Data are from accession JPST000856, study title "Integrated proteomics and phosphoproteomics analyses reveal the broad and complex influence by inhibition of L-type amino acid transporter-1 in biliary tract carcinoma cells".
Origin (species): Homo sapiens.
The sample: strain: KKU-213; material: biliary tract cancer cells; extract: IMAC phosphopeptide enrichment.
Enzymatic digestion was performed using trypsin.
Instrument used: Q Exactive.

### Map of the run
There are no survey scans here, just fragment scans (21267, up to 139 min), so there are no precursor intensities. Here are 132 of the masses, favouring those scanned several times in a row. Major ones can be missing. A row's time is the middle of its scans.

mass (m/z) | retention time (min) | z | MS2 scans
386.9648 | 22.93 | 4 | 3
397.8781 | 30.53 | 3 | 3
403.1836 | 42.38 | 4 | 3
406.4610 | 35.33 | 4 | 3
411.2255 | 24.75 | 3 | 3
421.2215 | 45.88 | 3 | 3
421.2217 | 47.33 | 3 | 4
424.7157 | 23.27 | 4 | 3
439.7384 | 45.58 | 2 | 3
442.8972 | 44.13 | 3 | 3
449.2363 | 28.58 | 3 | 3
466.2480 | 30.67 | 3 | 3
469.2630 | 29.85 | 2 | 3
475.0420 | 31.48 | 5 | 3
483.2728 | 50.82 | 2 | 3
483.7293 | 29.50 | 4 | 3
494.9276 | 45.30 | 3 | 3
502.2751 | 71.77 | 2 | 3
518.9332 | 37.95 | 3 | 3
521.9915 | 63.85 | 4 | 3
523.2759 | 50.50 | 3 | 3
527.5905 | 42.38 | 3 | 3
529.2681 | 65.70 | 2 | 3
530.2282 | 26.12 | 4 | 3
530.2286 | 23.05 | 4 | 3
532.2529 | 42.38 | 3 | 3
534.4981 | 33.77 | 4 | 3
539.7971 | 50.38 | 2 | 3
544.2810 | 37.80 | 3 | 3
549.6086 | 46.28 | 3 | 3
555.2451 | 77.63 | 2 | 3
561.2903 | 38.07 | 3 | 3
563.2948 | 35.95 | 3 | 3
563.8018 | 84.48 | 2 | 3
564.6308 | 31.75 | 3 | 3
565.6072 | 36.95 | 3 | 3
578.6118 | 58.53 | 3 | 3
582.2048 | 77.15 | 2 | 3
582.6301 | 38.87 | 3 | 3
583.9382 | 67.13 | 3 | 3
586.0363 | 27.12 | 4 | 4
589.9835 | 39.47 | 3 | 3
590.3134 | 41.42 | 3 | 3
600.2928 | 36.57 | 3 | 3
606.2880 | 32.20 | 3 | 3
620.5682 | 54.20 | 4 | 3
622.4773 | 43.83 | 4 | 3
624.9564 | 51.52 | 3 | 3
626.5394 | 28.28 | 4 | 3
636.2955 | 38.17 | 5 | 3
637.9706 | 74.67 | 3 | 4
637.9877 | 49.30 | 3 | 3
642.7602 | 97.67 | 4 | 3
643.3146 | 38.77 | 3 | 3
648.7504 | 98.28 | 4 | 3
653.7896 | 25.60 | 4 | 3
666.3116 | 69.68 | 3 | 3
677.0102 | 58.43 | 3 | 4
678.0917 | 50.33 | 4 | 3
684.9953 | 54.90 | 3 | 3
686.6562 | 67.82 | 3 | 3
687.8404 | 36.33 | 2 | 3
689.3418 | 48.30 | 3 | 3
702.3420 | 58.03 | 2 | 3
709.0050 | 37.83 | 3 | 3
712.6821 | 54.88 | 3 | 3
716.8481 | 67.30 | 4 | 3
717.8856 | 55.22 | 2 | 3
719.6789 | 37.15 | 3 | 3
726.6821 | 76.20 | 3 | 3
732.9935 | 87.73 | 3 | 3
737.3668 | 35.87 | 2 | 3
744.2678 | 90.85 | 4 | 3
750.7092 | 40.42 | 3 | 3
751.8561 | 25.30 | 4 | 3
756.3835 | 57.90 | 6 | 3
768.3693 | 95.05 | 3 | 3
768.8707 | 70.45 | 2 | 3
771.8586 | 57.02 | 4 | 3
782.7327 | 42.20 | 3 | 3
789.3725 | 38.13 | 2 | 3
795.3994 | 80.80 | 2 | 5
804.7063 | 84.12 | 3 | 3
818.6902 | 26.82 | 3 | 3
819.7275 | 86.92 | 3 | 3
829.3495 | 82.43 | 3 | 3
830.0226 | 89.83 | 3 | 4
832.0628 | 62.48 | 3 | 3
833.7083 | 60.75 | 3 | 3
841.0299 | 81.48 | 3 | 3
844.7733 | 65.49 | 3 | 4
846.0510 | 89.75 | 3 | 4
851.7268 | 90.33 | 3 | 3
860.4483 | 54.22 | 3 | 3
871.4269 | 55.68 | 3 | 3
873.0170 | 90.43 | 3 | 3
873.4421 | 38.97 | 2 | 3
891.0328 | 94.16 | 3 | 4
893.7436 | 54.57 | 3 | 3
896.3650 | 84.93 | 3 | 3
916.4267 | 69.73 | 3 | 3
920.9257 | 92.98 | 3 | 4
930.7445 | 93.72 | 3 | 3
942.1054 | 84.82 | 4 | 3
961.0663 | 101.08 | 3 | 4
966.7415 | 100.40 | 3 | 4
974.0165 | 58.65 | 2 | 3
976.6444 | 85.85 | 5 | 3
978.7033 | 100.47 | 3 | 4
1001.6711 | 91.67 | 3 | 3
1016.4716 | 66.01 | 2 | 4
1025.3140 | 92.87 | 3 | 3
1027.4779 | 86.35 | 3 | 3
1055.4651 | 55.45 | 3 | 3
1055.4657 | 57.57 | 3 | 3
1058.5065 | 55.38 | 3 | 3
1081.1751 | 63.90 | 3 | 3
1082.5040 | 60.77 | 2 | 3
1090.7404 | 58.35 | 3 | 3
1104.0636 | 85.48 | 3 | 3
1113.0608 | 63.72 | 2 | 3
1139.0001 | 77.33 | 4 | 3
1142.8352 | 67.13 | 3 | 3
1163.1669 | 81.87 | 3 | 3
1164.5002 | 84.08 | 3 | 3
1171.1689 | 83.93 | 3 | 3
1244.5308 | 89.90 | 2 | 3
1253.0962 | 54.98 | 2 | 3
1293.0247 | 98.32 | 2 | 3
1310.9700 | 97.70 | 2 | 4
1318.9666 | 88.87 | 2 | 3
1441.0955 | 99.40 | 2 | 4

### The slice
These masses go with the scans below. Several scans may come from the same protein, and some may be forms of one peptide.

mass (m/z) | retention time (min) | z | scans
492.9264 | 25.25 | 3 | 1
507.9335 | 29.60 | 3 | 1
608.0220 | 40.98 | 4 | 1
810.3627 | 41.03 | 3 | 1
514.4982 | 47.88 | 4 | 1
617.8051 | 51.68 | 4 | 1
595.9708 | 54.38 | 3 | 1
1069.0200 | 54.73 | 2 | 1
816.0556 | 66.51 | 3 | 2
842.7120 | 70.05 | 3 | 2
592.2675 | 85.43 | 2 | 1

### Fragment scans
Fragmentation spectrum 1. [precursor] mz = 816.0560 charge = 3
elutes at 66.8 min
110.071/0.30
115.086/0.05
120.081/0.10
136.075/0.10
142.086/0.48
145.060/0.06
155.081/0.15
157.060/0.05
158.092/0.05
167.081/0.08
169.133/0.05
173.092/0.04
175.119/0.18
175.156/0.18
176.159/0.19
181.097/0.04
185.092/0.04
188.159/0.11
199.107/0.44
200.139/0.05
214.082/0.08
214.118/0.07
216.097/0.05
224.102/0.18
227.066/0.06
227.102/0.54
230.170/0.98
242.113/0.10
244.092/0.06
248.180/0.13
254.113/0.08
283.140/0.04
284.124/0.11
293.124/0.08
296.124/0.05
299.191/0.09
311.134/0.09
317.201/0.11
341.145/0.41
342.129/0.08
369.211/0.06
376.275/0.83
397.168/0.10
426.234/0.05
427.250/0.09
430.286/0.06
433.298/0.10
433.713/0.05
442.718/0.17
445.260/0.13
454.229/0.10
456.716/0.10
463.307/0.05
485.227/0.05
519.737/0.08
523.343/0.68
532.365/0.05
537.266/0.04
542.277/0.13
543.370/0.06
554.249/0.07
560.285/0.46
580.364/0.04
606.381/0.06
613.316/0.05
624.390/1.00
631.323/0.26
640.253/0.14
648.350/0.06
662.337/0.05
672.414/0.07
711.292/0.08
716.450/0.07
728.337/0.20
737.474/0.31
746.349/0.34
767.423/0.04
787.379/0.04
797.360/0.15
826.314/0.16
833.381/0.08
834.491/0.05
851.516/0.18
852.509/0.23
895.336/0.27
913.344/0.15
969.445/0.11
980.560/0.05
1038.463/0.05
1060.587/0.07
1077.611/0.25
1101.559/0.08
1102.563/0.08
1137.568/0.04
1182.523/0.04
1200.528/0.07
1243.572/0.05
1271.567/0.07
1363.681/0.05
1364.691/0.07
Proposed sequence: (tmt)-SQDADS(ph)PGSSGAPENLTFK(tmt) (probable); else (tmt)-S(ph)QDADSPGSSGAPENLTFK(tmt) (outside chance)
These differ only in where the modification sits.
Peak identities for the leading candidate: imm F = 120.081 | int. GS = 145.060 | int. PG = 155.081 | int. PE-28 = 199.107 | int. SGA = 216.097 | int. PGS-18 = 224.102 | int. PE = 227.102 | tag ion = 230.170 | int. PGS = 242.113 | int. QD = 244.092 | b1 = 317.201 | int. PEN = 341.145 | y1 = 376.275 | b2-18 = 427.250 | b2 = 445.260 | int. PENL = 454.229 | y2 = 523.343 | b3-18 = 542.277 | b3 = 560.285 | y3-18 = 606.381 | b4-18 = 613.316 | y3 = 624.390 | b4 = 631.323 | b5-18 = 728.337 | y4 = 737.474 | b5 = 746.349 | y5-17 = 834.491 | y5 = 851.516 | b6-18 = 895.336 | b6 = 913.344 | b8-98 = 969.445 | y6 = 980.560 | y7-17 = 1060.587 | y7 = 1077.611 | b11-98 = 1200.528 | b12-98 = 1271.567

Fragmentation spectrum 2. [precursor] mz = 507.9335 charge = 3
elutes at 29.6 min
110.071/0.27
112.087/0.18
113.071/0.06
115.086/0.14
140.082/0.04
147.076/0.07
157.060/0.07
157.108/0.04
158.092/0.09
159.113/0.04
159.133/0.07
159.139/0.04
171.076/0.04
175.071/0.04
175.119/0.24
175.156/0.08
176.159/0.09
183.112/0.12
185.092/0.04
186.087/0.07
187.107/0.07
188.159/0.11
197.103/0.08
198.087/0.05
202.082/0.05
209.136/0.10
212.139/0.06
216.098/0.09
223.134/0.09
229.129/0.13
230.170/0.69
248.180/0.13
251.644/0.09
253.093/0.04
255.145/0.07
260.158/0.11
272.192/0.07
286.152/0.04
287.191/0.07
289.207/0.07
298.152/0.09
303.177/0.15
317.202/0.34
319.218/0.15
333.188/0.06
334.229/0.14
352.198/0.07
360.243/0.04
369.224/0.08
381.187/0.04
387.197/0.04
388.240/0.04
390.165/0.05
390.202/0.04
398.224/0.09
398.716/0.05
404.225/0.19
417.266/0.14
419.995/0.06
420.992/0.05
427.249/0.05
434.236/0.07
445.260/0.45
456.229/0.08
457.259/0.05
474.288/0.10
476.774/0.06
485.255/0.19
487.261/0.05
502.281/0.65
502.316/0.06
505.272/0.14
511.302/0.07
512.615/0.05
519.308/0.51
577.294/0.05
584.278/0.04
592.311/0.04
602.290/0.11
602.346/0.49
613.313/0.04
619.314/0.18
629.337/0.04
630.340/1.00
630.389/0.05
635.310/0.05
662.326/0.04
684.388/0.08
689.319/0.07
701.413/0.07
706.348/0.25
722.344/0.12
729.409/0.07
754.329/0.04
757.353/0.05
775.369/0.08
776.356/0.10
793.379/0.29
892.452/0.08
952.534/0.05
Proposed sequence: (tmt)-GDPIT(ph)RQGRGR (probable)
Peak identities: imm R-17 = 112.087 | y1-18 = 157.108 | y1-17 = 158.092 | y1 = 175.119 | y4^2 = 223.134 | tag ion = 230.170 | b1 = 287.191 | y3 = 388.240 | y4-18 = 427.249 | y4 = 445.260 | y6 = 729.409 | b5-18 = 775.369 | b5 = 793.379

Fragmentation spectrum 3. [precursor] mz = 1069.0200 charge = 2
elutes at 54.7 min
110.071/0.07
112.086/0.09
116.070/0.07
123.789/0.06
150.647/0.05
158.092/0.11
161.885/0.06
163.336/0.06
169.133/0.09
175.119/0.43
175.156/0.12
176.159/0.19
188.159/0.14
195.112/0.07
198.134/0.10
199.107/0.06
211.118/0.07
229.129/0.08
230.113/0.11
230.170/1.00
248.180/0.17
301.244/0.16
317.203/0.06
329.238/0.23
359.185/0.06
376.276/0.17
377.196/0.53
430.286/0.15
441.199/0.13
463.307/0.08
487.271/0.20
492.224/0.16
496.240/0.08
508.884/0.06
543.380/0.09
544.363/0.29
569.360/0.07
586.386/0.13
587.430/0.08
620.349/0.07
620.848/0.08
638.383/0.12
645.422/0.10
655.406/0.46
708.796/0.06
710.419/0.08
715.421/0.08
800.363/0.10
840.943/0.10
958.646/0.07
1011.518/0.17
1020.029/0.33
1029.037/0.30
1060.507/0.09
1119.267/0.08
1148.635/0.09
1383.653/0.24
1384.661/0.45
Proposed sequence: (tmt)-VTRS(ph)PPETAAPVEDMAR with an M+1 precursor (secure)
Peak identities: imm R-17 = 112.086 | y1-17 = 158.092 | y1 = 175.119 | y2-17 = 229.129 | tag ion = 230.170 | a1 = 301.244 | b1 = 329.238 | y3-18 = 359.185 | y3 = 377.196 | b2 = 430.286 | int. PVED = 441.199 | y4 = 492.224 | int. PPETA = 496.240 | b3-17 = 569.360 | b3 = 586.386 | b4-98 = 655.406 | y7-17 = 800.363 | y10 = 1060.507 | y13 = 1383.653 | y13+i = 1384.661

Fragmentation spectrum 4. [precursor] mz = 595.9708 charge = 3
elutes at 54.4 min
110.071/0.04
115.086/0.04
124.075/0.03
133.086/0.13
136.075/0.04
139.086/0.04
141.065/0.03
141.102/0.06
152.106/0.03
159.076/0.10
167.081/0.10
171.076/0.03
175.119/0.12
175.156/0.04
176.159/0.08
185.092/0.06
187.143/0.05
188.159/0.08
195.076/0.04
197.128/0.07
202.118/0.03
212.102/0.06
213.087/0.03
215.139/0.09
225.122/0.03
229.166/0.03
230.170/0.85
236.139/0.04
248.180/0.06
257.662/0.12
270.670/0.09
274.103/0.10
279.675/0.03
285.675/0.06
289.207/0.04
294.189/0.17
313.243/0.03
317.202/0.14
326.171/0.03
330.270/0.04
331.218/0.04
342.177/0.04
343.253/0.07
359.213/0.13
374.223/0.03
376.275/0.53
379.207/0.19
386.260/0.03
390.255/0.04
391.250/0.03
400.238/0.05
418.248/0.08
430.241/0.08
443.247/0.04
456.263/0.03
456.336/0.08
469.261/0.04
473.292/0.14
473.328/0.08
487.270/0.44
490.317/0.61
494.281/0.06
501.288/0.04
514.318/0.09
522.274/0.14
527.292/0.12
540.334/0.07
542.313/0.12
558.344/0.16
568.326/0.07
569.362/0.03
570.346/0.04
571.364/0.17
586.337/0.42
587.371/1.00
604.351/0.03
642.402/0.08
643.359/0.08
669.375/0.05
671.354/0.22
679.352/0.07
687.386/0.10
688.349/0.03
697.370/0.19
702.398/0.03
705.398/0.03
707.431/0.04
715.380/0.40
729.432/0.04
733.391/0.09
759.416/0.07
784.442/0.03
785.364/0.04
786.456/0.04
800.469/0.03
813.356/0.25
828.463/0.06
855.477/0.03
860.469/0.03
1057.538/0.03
Proposed sequence: (tmt)-STS(ph)VELTGDPNK(tmt) (probable); else (tmt)-STSVELT(ph)GDPNK(tmt) (outside chance)
These differ only in where the modification sits.
Peak identities for the leading candidate: int. TG-18 = 141.065 | int. TG = 159.076 | int. DP-28 = 185.092 | int. LT-28 = 187.143 | int. LT-18 = 197.128 | int. PN = 212.102 | int. DP = 213.087 | int. LT = 215.139 | tag ion = 230.170 | int. TGD = 274.103 | y3-17^2 = 285.675 | a1 = 289.207 | y3^2 = 294.189 | b1 = 317.202 | y1 = 376.275 | a2 = 390.255 | b2-18 = 400.238 | b2 = 418.248 | int. VELT = 443.247 | y2-17 = 473.292 | y2 = 490.317 | y3-18 = 569.362 | y3-17 = 570.346 | b4-98 = 586.337 | y3 = 587.371 | y4 = 702.398 | b5-98 = 715.380 | y5 = 759.416 | a5 = 785.364 | b5 = 813.356 | b6-98 = 828.463 | y6 = 860.469

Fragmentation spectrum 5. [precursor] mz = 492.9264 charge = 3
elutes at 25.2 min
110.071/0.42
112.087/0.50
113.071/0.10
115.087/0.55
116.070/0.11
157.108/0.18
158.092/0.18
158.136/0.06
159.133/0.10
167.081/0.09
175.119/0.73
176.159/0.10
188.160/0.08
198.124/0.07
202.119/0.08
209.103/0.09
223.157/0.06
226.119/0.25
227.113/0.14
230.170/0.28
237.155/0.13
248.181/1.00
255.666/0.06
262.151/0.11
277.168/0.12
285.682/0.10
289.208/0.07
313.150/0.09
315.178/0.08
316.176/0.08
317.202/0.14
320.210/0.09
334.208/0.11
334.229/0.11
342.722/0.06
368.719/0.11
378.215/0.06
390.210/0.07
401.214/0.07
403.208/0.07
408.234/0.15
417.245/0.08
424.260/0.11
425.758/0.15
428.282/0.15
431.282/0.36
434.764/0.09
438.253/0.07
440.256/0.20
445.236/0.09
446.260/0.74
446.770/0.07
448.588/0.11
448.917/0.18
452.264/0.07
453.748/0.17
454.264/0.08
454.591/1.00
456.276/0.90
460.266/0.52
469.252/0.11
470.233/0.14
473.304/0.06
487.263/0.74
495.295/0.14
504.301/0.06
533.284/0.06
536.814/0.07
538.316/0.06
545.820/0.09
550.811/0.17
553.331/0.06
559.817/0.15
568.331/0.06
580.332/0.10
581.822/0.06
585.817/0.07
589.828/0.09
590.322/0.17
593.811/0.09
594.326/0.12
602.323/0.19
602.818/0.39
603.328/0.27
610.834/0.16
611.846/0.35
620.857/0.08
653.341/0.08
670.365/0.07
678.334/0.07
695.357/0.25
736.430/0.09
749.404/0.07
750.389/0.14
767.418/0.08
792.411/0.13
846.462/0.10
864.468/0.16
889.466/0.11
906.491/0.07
Proposed sequence: (tmt)-SRPPS(ph)RPQSR (secure)
Peak identities: imm R-17 = 112.087 | y1-18 = 157.108 | y1-17 = 158.092 | y1 = 175.119 | tag ion = 230.170 | b2^2 = 237.155 | y2 = 262.151 | b3-17^2 = 277.168 | b3^2 = 285.682 | a1 = 289.208 | int. PQS = 313.150 | b1 = 317.202 | b4^2 = 334.208 | b5-98^2 = 368.719 | y3 = 390.210 | b6-98^2 = 446.770 | y8-98^2 = 453.748 | b2-17 = 456.276 | precursor-98^3 = 460.266 | y4-18 = 469.252 | y4-17 = 470.233 | b2 = 473.304 | y4 = 487.263 | b7-98^2 = 495.295 | b3-17 = 553.331 | b5-98 = 736.430 | y8-98 = 906.491

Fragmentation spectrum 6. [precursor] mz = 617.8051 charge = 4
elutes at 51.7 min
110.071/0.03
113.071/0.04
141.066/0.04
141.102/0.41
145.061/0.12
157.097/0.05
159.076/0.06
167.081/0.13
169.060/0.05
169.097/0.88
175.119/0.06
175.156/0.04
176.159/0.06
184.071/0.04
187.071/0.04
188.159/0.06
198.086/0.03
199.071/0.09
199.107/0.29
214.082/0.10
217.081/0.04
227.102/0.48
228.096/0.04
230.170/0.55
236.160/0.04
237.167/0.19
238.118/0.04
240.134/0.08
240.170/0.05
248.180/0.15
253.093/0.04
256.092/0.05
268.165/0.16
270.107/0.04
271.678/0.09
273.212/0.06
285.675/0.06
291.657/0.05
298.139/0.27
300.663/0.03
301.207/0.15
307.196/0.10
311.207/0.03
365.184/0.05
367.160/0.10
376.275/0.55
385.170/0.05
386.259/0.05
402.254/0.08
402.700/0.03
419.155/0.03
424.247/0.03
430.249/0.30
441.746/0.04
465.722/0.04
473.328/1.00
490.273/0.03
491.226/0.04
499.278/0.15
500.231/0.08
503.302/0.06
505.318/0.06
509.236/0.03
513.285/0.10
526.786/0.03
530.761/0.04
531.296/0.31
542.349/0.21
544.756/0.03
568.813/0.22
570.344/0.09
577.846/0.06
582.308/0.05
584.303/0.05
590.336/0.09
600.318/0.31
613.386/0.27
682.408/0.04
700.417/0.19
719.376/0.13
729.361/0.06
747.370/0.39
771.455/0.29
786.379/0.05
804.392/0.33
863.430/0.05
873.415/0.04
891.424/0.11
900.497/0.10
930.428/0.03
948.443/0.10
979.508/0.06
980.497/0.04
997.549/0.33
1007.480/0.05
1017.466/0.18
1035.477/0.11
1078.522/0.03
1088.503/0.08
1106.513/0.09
Proposed sequence: (tmt)-AETSEGSGSAPAVPEASAS(ph)PK(tmt) (secure)
Peak identities: int. SA-18 = 141.066 | int. AP-28 = 141.102 | int. GS = 145.061 | int. SA = 159.076 | int. EG-18 = 169.060 | int. AP = 169.097 | int. EG = 187.071 | int. SE-18 = 199.071 | int. PE-28 = 199.107 | int. SE = 217.081 | int. PE = 227.102 | tag ion = 230.170 | y2^2 = 237.167 | int. APA = 240.134 | int. PAV = 268.165 | y3-98^2 = 271.678 | a1 = 273.212 | int. PEA = 298.139 | b1 = 301.207 | y4-98^2 = 307.196 | y1 = 376.275 | int. PEAS = 385.170 | a2 = 402.254 | b2 = 430.249 | y2 = 473.328 | y7-17^2 = 491.226 | y8-98^2 = 499.278 | a3 = 503.302 | b3-18 = 513.285 | b3 = 531.296 | y3-98 = 542.349 | b4-18 = 600.318 | y4-98 = 613.386 | y5-98 = 700.417 | a5 = 719.376 | b5-18 = 729.361 | b5 = 747.370 | y6-98 = 771.455 | b6-18 = 786.379 | b6 = 804.392 | a7 = 863.430 | b7-18 = 873.415 | b7 = 891.424 | y7-98 = 900.497 | b8-18 = 930.428 | b8 = 948.443 | y8-98 = 997.549 | a9 = 1007.480 | b9-18 = 1017.466 | b9 = 1035.477 | a10 = 1078.522 | b10-18 = 1088.503 | b10 = 1106.513

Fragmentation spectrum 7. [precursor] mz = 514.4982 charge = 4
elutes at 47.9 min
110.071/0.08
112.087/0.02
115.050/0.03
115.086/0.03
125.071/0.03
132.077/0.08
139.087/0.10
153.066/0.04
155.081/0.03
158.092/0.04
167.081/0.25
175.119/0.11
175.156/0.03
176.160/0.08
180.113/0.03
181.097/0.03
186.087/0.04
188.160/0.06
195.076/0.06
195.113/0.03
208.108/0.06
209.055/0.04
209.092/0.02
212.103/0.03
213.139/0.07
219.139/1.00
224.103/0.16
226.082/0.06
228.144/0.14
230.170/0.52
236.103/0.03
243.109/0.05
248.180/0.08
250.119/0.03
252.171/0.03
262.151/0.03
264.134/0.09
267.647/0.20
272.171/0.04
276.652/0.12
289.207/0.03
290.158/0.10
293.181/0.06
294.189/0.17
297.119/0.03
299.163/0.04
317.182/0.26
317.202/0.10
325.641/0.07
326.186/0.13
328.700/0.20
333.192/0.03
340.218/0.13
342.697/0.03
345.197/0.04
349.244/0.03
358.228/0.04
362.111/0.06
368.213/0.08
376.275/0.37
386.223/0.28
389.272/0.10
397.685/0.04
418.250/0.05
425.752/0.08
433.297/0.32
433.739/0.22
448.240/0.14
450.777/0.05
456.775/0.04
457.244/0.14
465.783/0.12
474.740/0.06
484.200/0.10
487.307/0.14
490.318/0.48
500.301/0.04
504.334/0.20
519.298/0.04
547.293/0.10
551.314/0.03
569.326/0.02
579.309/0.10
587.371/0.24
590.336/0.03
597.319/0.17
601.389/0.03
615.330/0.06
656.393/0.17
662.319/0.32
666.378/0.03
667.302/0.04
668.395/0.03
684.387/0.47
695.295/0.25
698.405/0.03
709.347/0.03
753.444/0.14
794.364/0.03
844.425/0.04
Proposed sequence: (tmt)-SS(ph)PNVANQPPS(ph)PGGK(tmt) (secure)
Peak identities: int. PGG = 212.103 | tag ion = 230.170 | a1 = 289.207 | y4^2 = 294.189 | b1 = 317.202 | y5-98^2 = 328.700 | int. PPS(ph) = 362.111 | y1 = 376.275 | b2-98 = 386.223 | y7-98^2 = 425.752 | y2 = 433.297 | y7^2 = 474.740 | b2 = 484.200 | y3 = 490.318 | y4 = 587.371 | b4-98 = 597.319 | y5-98 = 656.393 | a4 = 667.302 | b4 = 695.295 | y6-98 = 753.444 | b5 = 794.364

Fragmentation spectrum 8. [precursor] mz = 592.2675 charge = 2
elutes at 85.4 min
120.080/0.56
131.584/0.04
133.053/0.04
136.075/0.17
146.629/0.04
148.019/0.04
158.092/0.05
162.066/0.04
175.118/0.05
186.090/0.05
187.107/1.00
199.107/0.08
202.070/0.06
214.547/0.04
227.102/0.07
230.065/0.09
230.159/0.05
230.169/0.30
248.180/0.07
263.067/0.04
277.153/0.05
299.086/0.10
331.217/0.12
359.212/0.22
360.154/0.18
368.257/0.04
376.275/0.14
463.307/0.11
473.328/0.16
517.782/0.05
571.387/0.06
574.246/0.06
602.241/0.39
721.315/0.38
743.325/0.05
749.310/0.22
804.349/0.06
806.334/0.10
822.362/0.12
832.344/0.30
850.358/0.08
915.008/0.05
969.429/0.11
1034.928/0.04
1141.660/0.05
Proposed sequence: (tmt)-EY(ph)FTFPA (secure)
Peak identities: imm F = 120.080 | imm Y = 136.075 | y2 = 187.107 | tag ion = 230.169 | a1 = 331.217 | b1 = 359.212 | a2 = 574.246 | b2 = 602.241 | a3 = 721.315 | b3 = 749.310 | a4 = 822.362 | b4-18 = 832.344 | b4 = 850.358

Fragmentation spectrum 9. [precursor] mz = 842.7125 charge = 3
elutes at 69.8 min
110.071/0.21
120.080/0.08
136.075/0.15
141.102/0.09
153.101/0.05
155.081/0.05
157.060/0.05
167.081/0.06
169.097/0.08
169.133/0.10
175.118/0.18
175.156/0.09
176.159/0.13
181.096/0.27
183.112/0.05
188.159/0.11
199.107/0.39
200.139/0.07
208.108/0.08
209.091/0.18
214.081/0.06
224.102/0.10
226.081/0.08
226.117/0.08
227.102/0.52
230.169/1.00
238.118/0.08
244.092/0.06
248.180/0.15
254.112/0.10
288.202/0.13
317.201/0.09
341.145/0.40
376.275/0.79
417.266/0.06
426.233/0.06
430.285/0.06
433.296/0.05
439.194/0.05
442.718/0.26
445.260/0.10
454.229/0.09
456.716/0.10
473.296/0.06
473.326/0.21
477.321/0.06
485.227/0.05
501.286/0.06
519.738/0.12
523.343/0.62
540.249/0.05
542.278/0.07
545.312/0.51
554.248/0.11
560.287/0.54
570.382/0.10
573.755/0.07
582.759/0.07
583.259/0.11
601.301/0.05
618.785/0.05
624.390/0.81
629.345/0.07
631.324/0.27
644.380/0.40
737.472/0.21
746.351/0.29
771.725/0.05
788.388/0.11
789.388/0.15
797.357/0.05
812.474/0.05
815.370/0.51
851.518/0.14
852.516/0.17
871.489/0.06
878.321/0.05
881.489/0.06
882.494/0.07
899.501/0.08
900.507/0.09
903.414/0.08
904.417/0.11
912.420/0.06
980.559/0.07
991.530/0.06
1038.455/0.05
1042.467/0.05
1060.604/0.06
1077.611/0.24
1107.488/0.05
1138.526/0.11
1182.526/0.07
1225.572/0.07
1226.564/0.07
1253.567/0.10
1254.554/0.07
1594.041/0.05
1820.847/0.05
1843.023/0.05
Relative to scan 1, this peptide measures about 79.97 Da heavier. Shared peaks include scan 1's b5, y1, y2, y3, y4, y5, y6 and y7.
Proposed sequence: (tmt)-SQDADS(ph)PGS(ph)SGAPENLTFK(tmt) (uncertain); else (tmt)-SQDADS(ph)PGSS(ph)GAPENLTFK(tmt) (uncertain)
These differ only in where the modification sits.
Peak identities for the leading candidate: imm F = 120.080 | int. GAP = 226.117 | tag ion = 230.169 | b1 = 317.201 | int. PEN = 341.145 | y1 = 376.275 | a2 = 417.266 | b2 = 445.260 | int. PENL = 454.229 | y2 = 523.343 | b3-18 = 542.278 | b3 = 560.287 | y3 = 624.390 | b4 = 631.324 | y4 = 737.472 | b5 = 746.351 | b6-98 = 815.370 | y5 = 851.518 | b7-98 = 912.420 | y6 = 980.559 | y7 = 1077.611

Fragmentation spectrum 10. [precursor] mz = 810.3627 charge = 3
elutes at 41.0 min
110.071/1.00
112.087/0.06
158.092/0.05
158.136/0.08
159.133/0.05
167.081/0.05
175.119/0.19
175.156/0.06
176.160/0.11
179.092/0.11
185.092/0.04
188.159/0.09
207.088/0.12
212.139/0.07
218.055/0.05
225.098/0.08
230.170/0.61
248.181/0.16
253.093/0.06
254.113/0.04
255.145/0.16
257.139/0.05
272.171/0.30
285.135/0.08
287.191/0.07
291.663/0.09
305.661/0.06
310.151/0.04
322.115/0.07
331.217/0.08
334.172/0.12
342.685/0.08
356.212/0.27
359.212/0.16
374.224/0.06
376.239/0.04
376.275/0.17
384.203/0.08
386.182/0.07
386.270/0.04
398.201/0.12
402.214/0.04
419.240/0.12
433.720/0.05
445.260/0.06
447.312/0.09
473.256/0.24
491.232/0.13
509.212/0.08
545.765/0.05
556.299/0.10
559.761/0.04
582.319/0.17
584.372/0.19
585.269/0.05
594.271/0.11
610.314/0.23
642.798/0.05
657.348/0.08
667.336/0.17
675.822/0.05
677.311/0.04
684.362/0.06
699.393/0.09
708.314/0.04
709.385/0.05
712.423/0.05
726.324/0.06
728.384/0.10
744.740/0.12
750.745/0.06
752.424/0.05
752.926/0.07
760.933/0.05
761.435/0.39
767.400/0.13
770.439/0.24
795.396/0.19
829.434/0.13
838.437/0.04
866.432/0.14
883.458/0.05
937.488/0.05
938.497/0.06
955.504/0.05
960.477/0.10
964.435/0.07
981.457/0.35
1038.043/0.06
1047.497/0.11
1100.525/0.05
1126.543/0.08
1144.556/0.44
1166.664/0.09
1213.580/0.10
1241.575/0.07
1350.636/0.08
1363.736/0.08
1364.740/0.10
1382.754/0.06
Proposed sequence: (tmt)-ENHGQADHS(ph)PSMTATHFPR (secure)
Peak identities: imm H = 110.071 | imm R-17 = 112.087 | y1-17 = 158.092 | int. PS-18 = 167.081 | y1 = 175.119 | int. PS = 185.092 | int. DH-28 = 225.098 | tag ion = 230.170 | int. DH = 253.093 | y2-17 = 255.145 | int. HF-28 = 257.139 | y2 = 272.171 | int. HF = 285.135 | b3^2 = 305.661 | int. ATH = 310.151 | a1 = 331.217 | b4^2 = 334.172 | b1 = 359.212 | int. THF = 386.182 | b5^2 = 398.201 | y3-17 = 402.214 | y3 = 419.240 | b6^2 = 433.720 | a2 = 445.260 | b2 = 473.256 | b7^2 = 491.232 | y4 = 556.299 | b8^2 = 559.761 | a3 = 582.319 | b9-98^2 = 594.271 | b3 = 610.314 | b10-98^2 = 642.798 | y5 = 657.348 | b4 = 667.336 | y12-98^2 = 675.822 | y6 = 728.384 | a5 = 767.400 | b5 = 795.396 | y7 = 829.434 | a6 = 838.437 | b6 = 866.432 | y8 = 960.477 | b7-17 = 964.435 | b7 = 981.457 | y9 = 1047.497 | y10-18 = 1126.543 | y10 = 1144.556 | y11-98 = 1213.580 | y12-98 = 1350.636

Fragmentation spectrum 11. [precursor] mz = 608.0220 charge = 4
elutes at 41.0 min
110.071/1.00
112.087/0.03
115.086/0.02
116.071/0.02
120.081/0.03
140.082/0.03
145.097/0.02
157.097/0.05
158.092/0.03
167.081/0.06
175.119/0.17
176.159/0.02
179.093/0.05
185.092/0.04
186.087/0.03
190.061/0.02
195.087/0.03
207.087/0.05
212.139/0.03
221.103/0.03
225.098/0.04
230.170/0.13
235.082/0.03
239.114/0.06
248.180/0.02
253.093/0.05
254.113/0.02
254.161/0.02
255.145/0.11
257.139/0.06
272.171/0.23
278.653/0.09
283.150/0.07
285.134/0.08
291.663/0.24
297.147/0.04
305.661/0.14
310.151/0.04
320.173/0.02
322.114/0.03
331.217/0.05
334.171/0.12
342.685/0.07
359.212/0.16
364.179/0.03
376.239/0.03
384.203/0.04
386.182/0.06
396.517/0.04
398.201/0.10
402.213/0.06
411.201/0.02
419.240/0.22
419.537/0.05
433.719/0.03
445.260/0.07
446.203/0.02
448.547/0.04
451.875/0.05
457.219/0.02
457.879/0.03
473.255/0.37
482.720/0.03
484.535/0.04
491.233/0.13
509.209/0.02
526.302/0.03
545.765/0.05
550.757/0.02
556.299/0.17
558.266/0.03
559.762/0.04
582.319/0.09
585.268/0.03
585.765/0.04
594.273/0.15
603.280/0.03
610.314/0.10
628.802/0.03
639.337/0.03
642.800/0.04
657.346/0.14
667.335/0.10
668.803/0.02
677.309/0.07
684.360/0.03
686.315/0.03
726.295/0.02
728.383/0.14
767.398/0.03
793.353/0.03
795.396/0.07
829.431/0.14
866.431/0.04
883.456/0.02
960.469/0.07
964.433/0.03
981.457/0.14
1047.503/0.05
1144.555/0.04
The same neutral mass as scan 10, at another charge and at about the same time. The peaks in common include scan 10's y3, y4, y5, y6, y7, y8, y9 and y10.
Proposed sequence: (tmt)-ENHGQADHS(ph)PSMTATHFPR (secure)
Peak identities: imm H = 110.071 | imm R-17 = 112.087 | imm F = 120.081 | int. PS-28 = 157.097 | y1-17 = 158.092 | int. PS-18 = 167.081 | y1 = 175.119 | int. PS = 185.092 | int. GQ = 186.087 | int. HG = 195.087 | int. TH-18 = 221.103 | int. DH-28 = 225.098 | tag ion = 230.170 | int. TH = 239.114 | int. DH = 253.093 | y2-18 = 254.161 | y2-17 = 255.145 | int. HF-28 = 257.139 | y2 = 272.171 | y4^2 = 278.653 | int. HF = 285.134 | b3-17^2 = 297.147 | b3^2 = 305.661 | int. ATH = 310.151 | y5-18^2 = 320.173 | a1 = 331.217 | b4^2 = 334.171 | b1 = 359.212 | int. THF = 386.182 | b5^2 = 398.201 | y3-17 = 402.213 | int. TATH = 411.201 | y3 = 419.240 | b6^2 = 433.719 | a2 = 445.260 | int. ATHF = 457.219 | b2 = 473.255 | b7-17^2 = 482.720 | b7^2 = 491.233 | b8-18^2 = 550.757 | y4 = 556.299 | b8^2 = 559.762 | a3 = 582.319 | b9-98^2 = 594.273 | b3 = 610.314 | y5-18 = 639.337 | b10-98^2 = 642.800 | y5 = 657.346 | b4 = 667.335 | b11-98^2 = 686.315 | b11-18^2 = 726.295 | y6 = 728.383 | a5 = 767.398 | b5 = 795.396 | y7 = 829.431 | b6 = 866.431 | y8 = 960.469 | b7-17 = 964.433 | b7 = 981.457 | y9 = 1047.503 | y10 = 1144.555

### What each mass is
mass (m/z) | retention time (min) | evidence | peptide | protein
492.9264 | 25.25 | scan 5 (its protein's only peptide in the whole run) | (tmt)-SRPPS(ph)RPQSR | KMT2D (rests on one peptide)
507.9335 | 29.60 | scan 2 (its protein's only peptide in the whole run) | (tmt)-GDPIT(ph)RQGRGR | HHIPL2 (rests on one peptide)
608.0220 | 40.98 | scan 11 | (tmt)-ENHGQADHS(ph)PSMTATHFPR | BARGIN (or a close relative)
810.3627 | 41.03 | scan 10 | (tmt)-ENHGQADHS(ph)PSMTATHFPR | BARGIN (or a close relative)
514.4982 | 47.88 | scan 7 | (tmt)-SS(ph)PNVANQPPS(ph)PGGK(tmt) | AFDN
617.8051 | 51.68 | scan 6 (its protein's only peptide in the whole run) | (tmt)-AETSEGSGSAPAVPEASAS(ph)PK(tmt) | MECP2 (rests on one peptide)
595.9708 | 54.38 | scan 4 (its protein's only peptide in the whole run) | (tmt)-STS(ph)VELTGDPNK(tmt) (site uncertain) | HCAR2 (or a close relative) (rests on one peptide)
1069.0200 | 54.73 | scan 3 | (tmt)-VTRS(ph)PPETAAPVEDMAR with an M+1 precursor | BARGIN (or a close relative)
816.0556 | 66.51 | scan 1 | (tmt)-SQDADS(ph)PGSSGAPENLTFK(tmt) (site uncertain) | AFDN
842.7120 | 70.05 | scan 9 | (tmt)-SQDADS(ph)PGS(ph)SGAPENLTFK(tmt) (site uncertain) | AFDN
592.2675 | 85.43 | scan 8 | (tmt)-EY(ph)FTFPA | AFDN

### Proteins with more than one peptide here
- Scans 1, 7, 8 and 9: 3 peptides of Afadin (AFDN, P55196). These scans cover residues 1172-1186, 1229-1235 and 1774-1792 of its 1824 residues.
- Scans 3, 10 and 11: 2 peptides of Bargin (BARGIN, Q6ZT62). These scans cover residues 262-280 and 555-571 of its 677 residues. Each could also come from a close relative.